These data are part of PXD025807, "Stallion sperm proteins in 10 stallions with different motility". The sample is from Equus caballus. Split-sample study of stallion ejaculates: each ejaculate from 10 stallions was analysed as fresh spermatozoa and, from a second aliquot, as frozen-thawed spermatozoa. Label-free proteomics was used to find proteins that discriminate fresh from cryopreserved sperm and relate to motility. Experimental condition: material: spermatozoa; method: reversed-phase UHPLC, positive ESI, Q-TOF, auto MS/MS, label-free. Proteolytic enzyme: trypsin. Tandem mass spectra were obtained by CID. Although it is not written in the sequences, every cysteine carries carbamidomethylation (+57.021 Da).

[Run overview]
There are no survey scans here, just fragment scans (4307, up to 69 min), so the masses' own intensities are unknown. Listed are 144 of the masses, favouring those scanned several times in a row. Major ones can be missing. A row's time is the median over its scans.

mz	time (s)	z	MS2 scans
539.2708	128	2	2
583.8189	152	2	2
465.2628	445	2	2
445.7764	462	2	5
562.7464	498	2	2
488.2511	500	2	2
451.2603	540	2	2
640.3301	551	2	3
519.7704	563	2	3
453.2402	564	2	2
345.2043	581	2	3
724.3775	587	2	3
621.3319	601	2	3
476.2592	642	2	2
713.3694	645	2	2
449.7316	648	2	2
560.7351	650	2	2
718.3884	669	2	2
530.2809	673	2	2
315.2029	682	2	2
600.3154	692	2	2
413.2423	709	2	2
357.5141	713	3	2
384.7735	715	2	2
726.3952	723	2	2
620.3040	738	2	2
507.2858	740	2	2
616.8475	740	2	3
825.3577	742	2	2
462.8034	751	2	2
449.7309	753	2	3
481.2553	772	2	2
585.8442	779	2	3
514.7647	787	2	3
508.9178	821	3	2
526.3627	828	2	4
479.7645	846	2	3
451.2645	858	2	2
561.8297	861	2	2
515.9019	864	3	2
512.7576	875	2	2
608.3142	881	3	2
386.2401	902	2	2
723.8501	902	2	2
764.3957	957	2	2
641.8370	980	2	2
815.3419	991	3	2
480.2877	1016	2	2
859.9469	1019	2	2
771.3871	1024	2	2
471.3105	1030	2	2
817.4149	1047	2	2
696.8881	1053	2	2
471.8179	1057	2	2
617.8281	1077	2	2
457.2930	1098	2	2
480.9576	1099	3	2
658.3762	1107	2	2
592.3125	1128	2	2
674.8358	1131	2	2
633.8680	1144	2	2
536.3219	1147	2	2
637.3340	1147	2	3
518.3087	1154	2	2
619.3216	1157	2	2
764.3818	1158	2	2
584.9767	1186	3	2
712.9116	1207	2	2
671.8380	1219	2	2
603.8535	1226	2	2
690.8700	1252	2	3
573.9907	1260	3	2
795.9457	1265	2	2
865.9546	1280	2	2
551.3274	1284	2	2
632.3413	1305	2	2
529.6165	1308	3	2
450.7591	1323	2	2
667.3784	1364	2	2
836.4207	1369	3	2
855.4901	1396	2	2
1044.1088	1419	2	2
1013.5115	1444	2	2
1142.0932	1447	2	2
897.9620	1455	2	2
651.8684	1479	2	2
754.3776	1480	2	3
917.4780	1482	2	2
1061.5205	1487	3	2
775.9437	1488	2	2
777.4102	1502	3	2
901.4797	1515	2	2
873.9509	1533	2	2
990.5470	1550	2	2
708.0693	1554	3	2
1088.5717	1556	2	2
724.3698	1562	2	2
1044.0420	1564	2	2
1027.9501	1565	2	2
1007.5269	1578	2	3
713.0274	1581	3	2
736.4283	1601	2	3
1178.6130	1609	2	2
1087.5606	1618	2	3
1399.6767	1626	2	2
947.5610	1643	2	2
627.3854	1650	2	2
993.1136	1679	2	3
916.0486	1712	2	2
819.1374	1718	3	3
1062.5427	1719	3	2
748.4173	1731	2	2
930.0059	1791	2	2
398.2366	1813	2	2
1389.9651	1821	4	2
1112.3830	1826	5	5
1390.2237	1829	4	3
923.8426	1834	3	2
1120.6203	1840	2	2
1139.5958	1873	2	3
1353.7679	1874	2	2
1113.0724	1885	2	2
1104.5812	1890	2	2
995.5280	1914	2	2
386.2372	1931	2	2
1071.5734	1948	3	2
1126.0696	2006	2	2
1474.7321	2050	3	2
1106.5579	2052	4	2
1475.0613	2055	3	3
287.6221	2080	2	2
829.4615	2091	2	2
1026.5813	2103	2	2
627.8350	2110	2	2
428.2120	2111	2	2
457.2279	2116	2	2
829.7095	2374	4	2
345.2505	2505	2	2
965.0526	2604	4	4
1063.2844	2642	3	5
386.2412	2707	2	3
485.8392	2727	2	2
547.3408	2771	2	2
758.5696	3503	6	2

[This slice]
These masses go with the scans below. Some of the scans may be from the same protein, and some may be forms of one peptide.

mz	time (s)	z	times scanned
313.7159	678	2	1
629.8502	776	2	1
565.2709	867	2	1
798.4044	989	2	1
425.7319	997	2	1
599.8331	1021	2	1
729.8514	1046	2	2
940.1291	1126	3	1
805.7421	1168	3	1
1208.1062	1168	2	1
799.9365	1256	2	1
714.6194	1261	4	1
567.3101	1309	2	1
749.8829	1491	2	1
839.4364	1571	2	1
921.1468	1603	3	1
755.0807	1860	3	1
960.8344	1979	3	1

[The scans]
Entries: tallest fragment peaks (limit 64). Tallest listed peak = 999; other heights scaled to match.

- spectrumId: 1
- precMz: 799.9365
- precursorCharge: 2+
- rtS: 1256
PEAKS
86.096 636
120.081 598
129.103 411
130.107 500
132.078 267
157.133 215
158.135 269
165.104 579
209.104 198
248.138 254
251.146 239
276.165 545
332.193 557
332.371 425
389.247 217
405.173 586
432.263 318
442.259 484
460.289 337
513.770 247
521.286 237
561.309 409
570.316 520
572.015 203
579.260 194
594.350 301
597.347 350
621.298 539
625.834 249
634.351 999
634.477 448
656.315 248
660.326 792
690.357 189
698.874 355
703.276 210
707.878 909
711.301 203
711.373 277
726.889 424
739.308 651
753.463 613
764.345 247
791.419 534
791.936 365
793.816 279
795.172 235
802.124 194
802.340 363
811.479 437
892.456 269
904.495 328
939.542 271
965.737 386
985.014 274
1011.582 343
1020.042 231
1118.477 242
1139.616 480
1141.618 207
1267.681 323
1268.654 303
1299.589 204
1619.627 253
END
What each peak is: [(86.096, "immonium L/I"), (120.081, "immonium F"), (157.133, "a2"), (209.104, "internal-HA"), (276.165, "y2"), (332.193, "b3"), (389.247, "y3"), (460.289, "y4"), (561.309, "y10-H2O++"), (570.316, "y10++"), (597.347, "y5"), (625.834, "y11-NH3++"), (634.351, "y11++"), (660.326, "b6"), (698.874, "y12-H2O++"), (707.878, "y12++"), (791.419, "p-NH3++"), (811.479, "y7"), (939.542, "y8"), (1139.616, "y10"), (1267.681, "y11")]
Peptide call: ALFQEAQTLHALTR
Assignment confidence: secure

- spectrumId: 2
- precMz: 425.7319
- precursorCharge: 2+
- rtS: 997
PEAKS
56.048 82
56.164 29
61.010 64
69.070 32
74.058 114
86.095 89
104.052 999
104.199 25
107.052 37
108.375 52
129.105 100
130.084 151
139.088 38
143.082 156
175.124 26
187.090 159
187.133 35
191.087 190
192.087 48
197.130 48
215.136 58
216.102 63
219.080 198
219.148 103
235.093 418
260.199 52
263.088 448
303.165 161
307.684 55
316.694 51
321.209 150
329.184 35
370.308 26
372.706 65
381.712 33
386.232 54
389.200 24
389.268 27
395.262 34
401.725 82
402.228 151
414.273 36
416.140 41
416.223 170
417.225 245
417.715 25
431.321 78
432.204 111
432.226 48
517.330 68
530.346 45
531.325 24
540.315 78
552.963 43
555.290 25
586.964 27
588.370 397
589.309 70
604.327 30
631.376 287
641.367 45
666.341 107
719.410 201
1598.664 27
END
What each peak is: [(86.095, "immonium L/I"), (104.052, "immonium M"), (235.093, "a2"), (260.199, "y2"), (263.088, "b2"), (329.184, "internal-ASGI"), (517.330, "y5"), (588.370, "y6"), (719.410, "y7")]
Peptide call: MMASGILK
Assignment confidence: probable

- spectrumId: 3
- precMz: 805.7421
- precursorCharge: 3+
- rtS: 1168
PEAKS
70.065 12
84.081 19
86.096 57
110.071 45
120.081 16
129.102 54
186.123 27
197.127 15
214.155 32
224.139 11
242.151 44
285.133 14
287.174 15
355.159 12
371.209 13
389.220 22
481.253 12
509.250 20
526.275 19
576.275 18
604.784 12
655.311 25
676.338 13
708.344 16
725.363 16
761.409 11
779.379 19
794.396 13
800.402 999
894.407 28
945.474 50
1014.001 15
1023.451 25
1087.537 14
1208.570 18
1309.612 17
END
What each peak is: [(70.065, "immonium P"), (84.081, "immonium K-NH3"), (86.096, "immonium L/I"), (110.071, "immonium H"), (120.081, "immonium F"), (214.155, "a2"), (224.139, "b2-H2O"), (242.151, "b2"), (287.174, "internal-TGK"), (355.159, "internal-PEQ"), (371.209, "b3-H2O"), (389.220, "b3"), (509.250, "b4-NH3"), (526.275, "b4"), (576.275, "y10++"), (604.784, "y11++"), (655.311, "y12++"), (676.338, "y18+++"), (708.344, "y6"), (725.363, "y19+++"), (761.409, "b13++"), (779.379, "y7"), (894.407, "y8"), (945.474, "y17++"), (1014.001, "y18++"), (1023.451, "y9"), (1087.537, "y19++"), (1208.570, "y11"), (1309.612, "y12")]
Peptide call: QLFHPEQLITGKEDAANNYAR
Assignment confidence: secure

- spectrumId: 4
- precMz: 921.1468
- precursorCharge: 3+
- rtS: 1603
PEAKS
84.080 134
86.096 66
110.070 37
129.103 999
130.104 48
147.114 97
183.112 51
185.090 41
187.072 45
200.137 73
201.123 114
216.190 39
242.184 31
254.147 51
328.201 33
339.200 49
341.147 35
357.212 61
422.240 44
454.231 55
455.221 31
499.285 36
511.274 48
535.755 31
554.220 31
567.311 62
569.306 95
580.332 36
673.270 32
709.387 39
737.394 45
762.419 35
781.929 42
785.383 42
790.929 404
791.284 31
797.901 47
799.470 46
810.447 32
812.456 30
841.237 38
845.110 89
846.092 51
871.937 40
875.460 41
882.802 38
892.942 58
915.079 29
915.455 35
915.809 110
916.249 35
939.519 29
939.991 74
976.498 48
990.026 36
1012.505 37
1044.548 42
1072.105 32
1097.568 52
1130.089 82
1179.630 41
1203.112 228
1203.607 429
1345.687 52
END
What each peak is: [(84.080, "immonium K-NH3"), (86.096, "immonium L/I"), (110.070, "immonium H"), (129.103, "y1-H2O"), (147.114, "y1"), (183.112, "y3++"), (201.123, "a2"), (339.200, "b3-H2O"), (341.147, "internal-PEN"), (357.212, "b3"), (422.240, "y4"), (454.231, "internal-PENL"), (567.311, "b10-H2O++"), (569.306, "y5"), (737.394, "b13++"), (785.383, "y7"), (810.447, "b7"), (845.110, "y22+++"), (875.460, "b15++"), (882.802, "y23+++"), (915.455, "p-NH3+++"), (976.498, "y17++"), (1012.505, "y9"), (1203.112, "y21++"), (1203.607, "y21++ isotope"), (1345.687, "y12")]
Peptide call: DLKPENLLIDQHGYIQVTDFGFAK
Assignment confidence: uncertain
Lower-ranked matches: DLKPENLLIDHQGYIQVTDFGFAK (uncertain)
More than one peptide fits the precursor and some of the fragments.

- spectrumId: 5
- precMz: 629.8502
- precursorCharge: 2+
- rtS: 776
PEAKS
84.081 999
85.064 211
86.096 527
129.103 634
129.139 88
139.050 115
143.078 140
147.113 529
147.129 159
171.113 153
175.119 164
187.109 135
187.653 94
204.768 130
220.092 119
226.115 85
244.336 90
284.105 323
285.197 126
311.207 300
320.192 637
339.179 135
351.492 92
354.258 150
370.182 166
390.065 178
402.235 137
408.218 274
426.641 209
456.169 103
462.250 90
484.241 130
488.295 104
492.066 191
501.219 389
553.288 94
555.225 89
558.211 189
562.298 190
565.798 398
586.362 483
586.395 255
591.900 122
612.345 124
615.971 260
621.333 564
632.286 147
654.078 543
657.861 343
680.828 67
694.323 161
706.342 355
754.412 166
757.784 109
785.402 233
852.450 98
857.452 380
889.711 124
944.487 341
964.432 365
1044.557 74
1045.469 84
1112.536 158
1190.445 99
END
What each peak is: [(84.081, "immonium K-NH3"), (86.096, "immonium L/I"), (129.103, "y1-H2O"), (147.113, "y1"), (402.235, "b4"), (565.798, "y11++"), (621.333, "p-NH3++"), (754.412, "b8"), (857.452, "y8"), (944.487, "y9")]
Peptide call: KSVSPPASNMLK
Assignment confidence: probable

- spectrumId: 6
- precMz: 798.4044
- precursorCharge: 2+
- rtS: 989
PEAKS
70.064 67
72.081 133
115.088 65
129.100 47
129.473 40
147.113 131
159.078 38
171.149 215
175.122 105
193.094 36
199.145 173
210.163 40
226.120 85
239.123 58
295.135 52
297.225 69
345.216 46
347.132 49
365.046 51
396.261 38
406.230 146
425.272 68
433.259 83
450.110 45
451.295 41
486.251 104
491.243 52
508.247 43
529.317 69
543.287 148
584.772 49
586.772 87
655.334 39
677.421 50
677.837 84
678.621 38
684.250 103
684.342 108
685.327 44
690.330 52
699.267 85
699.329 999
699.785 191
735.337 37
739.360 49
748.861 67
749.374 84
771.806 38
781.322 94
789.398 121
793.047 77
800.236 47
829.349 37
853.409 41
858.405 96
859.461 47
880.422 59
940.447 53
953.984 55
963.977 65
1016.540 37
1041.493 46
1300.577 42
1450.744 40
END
What each peak is: [(70.064, "immonium P"), (72.081, "immonium V"), (147.113, "y1"), (171.149, "a2"), (199.145, "b2"), (226.120, "internal-PQ"), (406.230, "y4"), (586.772, "y10++"), (690.330, "y12-H2O++"), (699.329, "y12++"), (748.861, "y13++"), (789.398, "p-H2O++"), (853.409, "y7"), (880.422, "b8"), (1300.577, "y11")]
Peptide call: VVPQSMTHFYSATK
Assignment confidence: probable

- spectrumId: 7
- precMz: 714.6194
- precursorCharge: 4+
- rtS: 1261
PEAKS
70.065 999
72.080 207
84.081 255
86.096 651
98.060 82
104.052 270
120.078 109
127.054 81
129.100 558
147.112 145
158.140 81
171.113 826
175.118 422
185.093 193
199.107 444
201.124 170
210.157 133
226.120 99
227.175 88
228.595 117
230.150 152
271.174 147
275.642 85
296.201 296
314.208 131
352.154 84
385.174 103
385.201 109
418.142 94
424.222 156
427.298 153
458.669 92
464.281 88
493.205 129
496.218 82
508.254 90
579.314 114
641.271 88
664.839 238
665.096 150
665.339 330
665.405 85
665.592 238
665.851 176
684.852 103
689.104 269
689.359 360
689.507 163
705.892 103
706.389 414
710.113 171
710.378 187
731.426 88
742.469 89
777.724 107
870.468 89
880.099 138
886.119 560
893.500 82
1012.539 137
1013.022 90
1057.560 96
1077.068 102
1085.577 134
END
What each peak is: [(70.065, "immonium P"), (84.081, "immonium K-NH3"), (86.096, "immonium L/I"), (104.052, "immonium M"), (129.100, "y1-H2O"), (147.112, "y1"), (171.113, "a2"), (199.107, "b2"), (230.150, "y2-H2O"), (424.222, "b4"), (664.839, "y24++++"), (665.096, "y24++++ isotope"), (689.104, "y25++++"), (689.359, "y25++++ isotope"), (706.389, "y13++"), (710.113, "p-NH3++++"), (886.119, "y24+++"), (1077.068, "y20-NH3++"), (1085.577, "y20++")]
Peptide call: TPPQTCPMASMIKPPTQTRPAAMITK at M+1
Assignment confidence: uncertain

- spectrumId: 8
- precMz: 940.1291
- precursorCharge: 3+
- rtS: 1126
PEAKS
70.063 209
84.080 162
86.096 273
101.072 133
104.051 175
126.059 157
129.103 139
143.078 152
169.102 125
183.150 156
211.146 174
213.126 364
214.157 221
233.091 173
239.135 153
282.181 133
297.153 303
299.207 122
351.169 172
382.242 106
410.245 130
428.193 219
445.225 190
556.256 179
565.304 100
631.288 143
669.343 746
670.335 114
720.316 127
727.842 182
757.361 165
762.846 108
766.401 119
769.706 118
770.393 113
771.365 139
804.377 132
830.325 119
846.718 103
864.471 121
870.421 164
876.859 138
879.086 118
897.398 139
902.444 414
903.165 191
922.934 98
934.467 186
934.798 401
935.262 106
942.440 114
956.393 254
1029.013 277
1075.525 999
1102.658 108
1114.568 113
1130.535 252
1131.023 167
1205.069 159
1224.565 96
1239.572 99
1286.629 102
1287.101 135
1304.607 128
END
What each peak is: [(70.063, "immonium P"), (84.080, "immonium K-NH3"), (86.096, "immonium L/I"), (101.072, "immonium Q"), (104.051, "immonium M"), (129.103, "y1-H2O"), (183.150, "a2"), (211.146, "b2"), (282.181, "b3"), (410.245, "b4"), (556.256, "internal-PAQMQ"), (669.343, "b6"), (766.401, "b7"), (902.444, "y25+++"), (934.467, "p-NH3+++"), (934.798, "p-NH3+++ isotope"), (1075.525, "y20++"), (1130.535, "y21-H2O++"), (1131.023, "y21-NH3++"), (1205.069, "y22++"), (1239.572, "b12-H2O"), (1304.607, "y24++")]
Peptide call: IPAQMQPTASMTNTSPQTRPVAMMTK
Assignment confidence: uncertain

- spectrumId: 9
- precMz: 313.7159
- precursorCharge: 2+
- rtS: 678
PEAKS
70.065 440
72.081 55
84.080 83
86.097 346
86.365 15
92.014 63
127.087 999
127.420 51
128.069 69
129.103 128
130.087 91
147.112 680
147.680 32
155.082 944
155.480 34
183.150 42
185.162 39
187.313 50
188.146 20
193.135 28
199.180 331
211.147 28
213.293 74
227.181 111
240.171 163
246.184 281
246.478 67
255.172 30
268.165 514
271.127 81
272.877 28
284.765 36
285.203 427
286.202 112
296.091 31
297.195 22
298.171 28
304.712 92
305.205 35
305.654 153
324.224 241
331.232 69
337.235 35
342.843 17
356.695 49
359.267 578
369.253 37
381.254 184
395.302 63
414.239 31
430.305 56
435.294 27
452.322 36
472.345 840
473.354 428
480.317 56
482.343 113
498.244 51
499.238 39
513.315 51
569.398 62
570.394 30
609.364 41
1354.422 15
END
What each peak is: none
Peptide call: unknown

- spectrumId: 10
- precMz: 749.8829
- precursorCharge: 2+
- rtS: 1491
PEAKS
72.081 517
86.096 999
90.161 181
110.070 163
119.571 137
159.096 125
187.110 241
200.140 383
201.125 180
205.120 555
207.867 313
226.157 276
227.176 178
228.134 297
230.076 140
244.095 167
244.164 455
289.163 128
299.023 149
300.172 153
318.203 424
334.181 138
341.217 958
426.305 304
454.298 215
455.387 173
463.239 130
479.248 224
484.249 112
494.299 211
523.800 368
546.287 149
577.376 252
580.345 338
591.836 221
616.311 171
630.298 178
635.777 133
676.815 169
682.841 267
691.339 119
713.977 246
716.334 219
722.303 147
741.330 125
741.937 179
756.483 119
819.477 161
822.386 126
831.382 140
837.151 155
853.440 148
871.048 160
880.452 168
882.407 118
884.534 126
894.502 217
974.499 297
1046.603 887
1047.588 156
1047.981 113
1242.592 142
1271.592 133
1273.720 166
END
What each peak is: [(72.081, "immonium V"), (86.096, "immonium L/I"), (187.110, "y2-H2O"), (200.140, "a2"), (205.120, "y2"), (228.134, "b2"), (318.203, "y3"), (484.249, "b4"), (630.298, "b5-NH3")]
Peptide call: NIQQYNSFVSLSV
Assignment confidence: probable

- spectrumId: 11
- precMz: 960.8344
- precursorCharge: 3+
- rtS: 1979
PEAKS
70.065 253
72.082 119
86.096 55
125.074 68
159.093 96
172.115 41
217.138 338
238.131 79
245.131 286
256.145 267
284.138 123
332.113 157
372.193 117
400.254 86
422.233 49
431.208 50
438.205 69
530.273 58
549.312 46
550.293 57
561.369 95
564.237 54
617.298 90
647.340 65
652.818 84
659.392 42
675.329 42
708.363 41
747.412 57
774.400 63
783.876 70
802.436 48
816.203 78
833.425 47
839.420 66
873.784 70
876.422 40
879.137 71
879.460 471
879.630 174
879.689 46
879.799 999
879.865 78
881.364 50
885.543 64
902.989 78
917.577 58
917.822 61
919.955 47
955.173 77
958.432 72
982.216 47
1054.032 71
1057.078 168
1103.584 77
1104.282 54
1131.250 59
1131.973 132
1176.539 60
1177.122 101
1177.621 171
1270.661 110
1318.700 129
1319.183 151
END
What each peak is: [(70.065, "immonium P"), (72.082, "immonium V"), (86.096, "immonium L/I"), (159.093, "immonium W"), (217.138, "a2"), (245.131, "b2"), (431.208, "internal-PWF"), (530.273, "internal-PWFV"), (647.340, "a5"), (659.392, "y5"), (675.329, "b5"), (708.363, "b12-H2O++"), (774.400, "b6"), (802.436, "y12++"), (839.420, "b14-H2O++"), (879.460, "y21+++"), (879.799, "y21+++ isotope"), (885.543, "y7"), (955.173, "p-NH3+++"), (958.432, "b8-H2O"), (1054.032, "y17++"), (1103.584, "y18++"), (1177.122, "y19++"), (1177.621, "y19++ isotope"), (1318.700, "y21++")]
Peptide call: MIPWFVSDTTVRDFNWLIEQVKR
Assignment confidence: probable

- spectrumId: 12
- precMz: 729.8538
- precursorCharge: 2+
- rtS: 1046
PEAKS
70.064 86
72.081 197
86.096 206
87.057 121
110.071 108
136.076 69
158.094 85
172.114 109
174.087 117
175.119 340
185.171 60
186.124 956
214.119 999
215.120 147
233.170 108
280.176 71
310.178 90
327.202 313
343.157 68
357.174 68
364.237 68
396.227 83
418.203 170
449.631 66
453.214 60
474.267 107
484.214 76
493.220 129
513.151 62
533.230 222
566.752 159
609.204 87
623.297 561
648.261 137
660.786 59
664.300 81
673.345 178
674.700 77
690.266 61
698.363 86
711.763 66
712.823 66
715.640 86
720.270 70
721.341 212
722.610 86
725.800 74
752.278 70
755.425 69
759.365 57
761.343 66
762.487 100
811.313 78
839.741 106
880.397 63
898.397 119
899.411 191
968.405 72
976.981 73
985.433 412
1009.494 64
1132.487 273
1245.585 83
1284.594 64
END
What each peak is: [(72.081, "immonium V"), (86.096, "immonium L/I"), (87.057, "a1"), (110.071, "immonium H"), (158.094, "y1-NH3"), (175.119, "y1"), (186.124, "a2"), (214.119, "b2"), (310.178, "b3-NH3"), (327.202, "b3"), (418.203, "y3"), (474.267, "b4"), (484.214, "y8-H2O++"), (493.220, "y8++"), (533.230, "y4"), (566.752, "y9++"), (623.297, "y10++"), (648.261, "y5"), (698.363, "b6"), (721.341, "p-NH3++"), (761.343, "y6"), (880.397, "y7-H2O"), (898.397, "y7"), (968.405, "y8-NH3"), (985.433, "y8"), (1132.487, "y9"), (1245.585, "y10"), (1284.594, "b11")]
Peptide call: NVLFSHLDDNER
Assignment confidence: secure

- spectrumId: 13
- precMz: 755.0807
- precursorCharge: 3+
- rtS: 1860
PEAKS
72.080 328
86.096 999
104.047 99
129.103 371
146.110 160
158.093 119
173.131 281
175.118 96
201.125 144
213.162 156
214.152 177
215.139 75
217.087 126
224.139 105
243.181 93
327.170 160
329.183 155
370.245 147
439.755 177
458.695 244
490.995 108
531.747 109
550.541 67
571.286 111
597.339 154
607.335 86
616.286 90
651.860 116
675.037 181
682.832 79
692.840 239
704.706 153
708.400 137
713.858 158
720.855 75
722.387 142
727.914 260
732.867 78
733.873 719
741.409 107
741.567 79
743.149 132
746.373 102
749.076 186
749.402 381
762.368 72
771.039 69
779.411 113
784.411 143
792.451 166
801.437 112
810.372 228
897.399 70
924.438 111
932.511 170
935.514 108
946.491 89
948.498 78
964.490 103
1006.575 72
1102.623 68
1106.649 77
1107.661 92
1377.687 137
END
What each peak is: [(72.080, "immonium V"), (86.096, "immonium L/I"), (158.093, "y1-NH3"), (175.118, "y1"), (214.152, "a2"), (224.139, "b2-H2O"), (370.245, "b3"), (571.286, "b10-NH3++"), (708.400, "y5"), (749.076, "p-H2O+++"), (749.402, "p-NH3+++"), (784.411, "y13++"), (792.451, "b7-NH3"), (935.514, "y7"), (1006.575, "y8")]
Peptide call: QIKPQTLMSMVANLLYEKR
Assignment confidence: probable

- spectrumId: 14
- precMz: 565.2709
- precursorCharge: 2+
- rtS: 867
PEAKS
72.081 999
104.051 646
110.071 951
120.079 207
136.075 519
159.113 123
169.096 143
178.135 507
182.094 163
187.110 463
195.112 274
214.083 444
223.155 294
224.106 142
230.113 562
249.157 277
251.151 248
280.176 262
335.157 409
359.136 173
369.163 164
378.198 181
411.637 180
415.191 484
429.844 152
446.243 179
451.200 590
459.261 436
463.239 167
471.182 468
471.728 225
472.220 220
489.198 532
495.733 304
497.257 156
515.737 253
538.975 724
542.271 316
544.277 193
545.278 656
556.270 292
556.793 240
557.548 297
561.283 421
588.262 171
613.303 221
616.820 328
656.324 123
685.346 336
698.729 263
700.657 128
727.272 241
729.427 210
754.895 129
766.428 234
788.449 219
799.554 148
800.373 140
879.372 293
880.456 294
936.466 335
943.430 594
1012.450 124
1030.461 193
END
What each peak is: [(72.081, "immonium V"), (120.079, "immonium F"), (136.075, "immonium Y"), (159.113, "a2"), (169.096, "b2-H2O"), (187.110, "b2"), (472.220, "y9++"), (515.737, "y10++"), (542.271, "y4"), (556.270, "p-H2O++"), (588.262, "b7"), (613.303, "y5"), (943.430, "y9"), (1012.450, "y10-H2O"), (1030.461, "y10")]
Peptide call: VSGSDAAGYFR
Assignment confidence: probable

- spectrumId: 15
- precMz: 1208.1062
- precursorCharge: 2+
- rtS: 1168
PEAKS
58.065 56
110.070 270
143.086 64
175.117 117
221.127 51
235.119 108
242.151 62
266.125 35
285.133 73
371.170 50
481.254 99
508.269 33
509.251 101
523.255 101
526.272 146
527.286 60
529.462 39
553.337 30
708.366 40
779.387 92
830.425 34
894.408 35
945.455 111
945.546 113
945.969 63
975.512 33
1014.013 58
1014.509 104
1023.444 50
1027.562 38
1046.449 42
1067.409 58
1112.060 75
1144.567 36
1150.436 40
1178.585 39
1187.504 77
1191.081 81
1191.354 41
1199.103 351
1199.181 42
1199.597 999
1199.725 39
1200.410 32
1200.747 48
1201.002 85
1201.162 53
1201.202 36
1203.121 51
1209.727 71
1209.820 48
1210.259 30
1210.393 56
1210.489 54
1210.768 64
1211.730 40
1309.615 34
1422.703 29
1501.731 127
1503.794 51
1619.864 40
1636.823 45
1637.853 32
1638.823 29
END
The same neutral mass as scan 3, at another charge and at about the same time. Recurring here: scan 3's b2, b4, y7, y8, y9, y12, y17++ and y18++.
What each peak is: [(110.070, "immonium H"), (175.117, "y1"), (235.119, "internal-HP"), (242.151, "b2"), (285.133, "internal-FH"), (508.269, "b4-H2O"), (509.251, "b4-NH3"), (523.255, "y4"), (526.272, "b4"), (779.387, "y7"), (894.408, "y8"), (945.455, "y17++"), (975.512, "b8-H2O"), (1014.013, "y18++"), (1014.509, "y18++ isotope"), (1023.444, "y9"), (1112.060, "b20-H2O++"), (1199.103, "p-H2O++"), (1199.597, "p-NH3++"), (1309.615, "y12"), (1422.703, "y13"), (1503.794, "b13-H2O"), (1636.823, "b14")]
Peptide call: QLFHPEQLITGKEDAANNYAR
Assignment confidence: secure

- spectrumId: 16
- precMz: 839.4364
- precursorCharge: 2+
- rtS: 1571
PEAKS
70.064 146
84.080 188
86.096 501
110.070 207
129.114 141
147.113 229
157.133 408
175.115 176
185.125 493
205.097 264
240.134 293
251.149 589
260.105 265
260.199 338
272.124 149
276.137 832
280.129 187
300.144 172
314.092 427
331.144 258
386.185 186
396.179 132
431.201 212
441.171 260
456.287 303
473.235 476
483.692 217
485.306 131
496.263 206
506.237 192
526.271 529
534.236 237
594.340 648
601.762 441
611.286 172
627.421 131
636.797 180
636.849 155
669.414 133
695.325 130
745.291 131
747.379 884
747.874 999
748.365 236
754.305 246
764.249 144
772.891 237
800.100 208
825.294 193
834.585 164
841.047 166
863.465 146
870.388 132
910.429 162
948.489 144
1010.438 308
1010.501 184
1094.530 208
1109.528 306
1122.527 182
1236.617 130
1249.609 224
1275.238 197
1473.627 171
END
What each peak is: [(70.064, "immonium P"), (84.080, "immonium K-NH3"), (86.096, "immonium L/I"), (147.113, "y1"), (157.133, "a2"), (185.125, "b2"), (260.199, "y2"), (485.306, "y4"), (747.379, "y12++"), (1094.530, "a9"), (1122.527, "b9"), (1249.609, "y10")]
Peptide call: ALPFWNEEIAPQIK plus a sodium ion in place of a proton (+21.982 Da), site not determined
Assignment confidence: uncertain

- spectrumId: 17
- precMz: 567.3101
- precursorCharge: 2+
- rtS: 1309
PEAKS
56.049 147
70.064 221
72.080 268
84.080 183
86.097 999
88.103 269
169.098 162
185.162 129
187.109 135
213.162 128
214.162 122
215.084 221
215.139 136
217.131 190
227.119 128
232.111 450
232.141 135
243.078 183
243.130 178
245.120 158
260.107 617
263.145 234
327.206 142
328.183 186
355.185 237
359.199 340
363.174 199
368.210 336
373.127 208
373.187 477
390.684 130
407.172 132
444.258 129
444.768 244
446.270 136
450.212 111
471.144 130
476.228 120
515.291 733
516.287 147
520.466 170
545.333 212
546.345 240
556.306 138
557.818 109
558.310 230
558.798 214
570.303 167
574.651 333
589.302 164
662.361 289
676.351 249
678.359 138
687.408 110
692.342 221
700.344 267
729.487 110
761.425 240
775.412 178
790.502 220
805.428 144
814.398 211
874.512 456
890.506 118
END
What each peak is: [(70.064, "immonium P"), (72.080, "immonium V"), (86.097, "immonium L/I"), (232.111, "a2"), (245.120, "y2-NH3"), (260.107, "b2"), (355.185, "b3-H2O"), (359.199, "y3"), (373.187, "b3"), (515.291, "y5"), (558.310, "p-H2O++"), (558.798, "p-NH3++"), (662.361, "y6"), (676.351, "b6"), (761.425, "y7"), (775.412, "b7"), (874.512, "y8")]
Peptide call: CVLVFGVPSR
Assignment confidence: secure

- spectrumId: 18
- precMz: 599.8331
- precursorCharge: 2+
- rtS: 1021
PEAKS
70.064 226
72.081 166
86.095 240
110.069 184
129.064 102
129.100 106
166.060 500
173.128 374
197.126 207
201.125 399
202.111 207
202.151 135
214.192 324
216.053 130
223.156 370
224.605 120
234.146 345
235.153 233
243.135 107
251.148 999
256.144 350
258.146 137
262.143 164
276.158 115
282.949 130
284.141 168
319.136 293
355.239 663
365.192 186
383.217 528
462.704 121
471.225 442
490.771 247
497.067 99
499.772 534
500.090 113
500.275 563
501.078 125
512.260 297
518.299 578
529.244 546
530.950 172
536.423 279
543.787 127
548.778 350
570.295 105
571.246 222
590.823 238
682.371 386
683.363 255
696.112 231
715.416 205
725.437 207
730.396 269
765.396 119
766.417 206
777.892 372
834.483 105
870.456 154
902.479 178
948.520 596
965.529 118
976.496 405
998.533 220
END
What each peak is: [(86.095, "immonium L/I"), (110.069, "immonium H"), (223.156, "a2"), (251.148, "b2"), (258.146, "y2-H2O"), (276.158, "y2"), (365.192, "b3"), (500.275, "y4-NH3"), (512.260, "b4"), (590.823, "p-H2O++"), (682.371, "b6"), (834.483, "y7"), (948.520, "y8")]
Peptide call: IHNFGIIQEK
Assignment confidence: secure

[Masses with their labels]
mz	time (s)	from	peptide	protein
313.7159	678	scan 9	no label	-
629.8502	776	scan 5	KSVSPPASNMLK	CRISP2
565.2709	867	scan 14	VSGSDAAGYFR	H1.7 linker histone, pseudo (A0A9L0T5M4)
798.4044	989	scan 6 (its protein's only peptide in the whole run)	VVPQSMTHFYSATK	DHRS11 (rests on one peptide)
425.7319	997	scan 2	MMASGILK	adenosylhomocysteinase (A0A3Q2HUY8)
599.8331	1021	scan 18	IHNFGIIQEK	ACADVL
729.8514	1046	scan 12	NVLFSHLDDNER	PRKAR1A
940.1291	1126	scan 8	IPAQMQPTASMTNTSPQTRPVAMMTK (uncertain)	IQ domain-containing protein N (A0A9L0S995), if the peptide is right
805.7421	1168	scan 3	QLFHPEQLITGKEDAANNYAR	Tubulin alpha chain (A0A3Q2HH45)
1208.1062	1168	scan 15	QLFHPEQLITGKEDAANNYAR	Tubulin alpha chain (A0A3Q2HH45)
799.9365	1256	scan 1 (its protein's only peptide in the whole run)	ALFQEAQTLHALTR	MS4A14 (rests on one peptide)
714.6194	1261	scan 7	TPPQTCPMASMIKPPTQTRPAAMITK at M+1 (uncertain)	IQ domain-containing protein N (A0A9L0S995), if the peptide is right
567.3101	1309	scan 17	CVLVFGVPSR	ALAD
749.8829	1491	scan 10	NIQQYNSFVSLSV	PRKAR1A
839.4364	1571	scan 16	ALPFWNEEIAPQIK + a sodium ion in place of a proton (+21.982 Da) (site open) (only a guess)	PGAM2, if the peptide is right
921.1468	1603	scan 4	DLKPENLLIDQHGYIQVTDFGFAK (only a guess)	PRKACA, if the peptide is right
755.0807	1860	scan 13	QIKPQTLMSMVANLLYEKR	PSMB3
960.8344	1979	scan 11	MIPWFVSDTTVRDFNWLIEQVKR	ARMT1

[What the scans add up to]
- Scans 10 and 12: 2 peptides of cAMP-dependent protein kinase type I-alpha regulatory subunit (PRKAR1A, A0A9L0TGY4). These scans cover residues 138-149 and 372-384 of its 384 residues.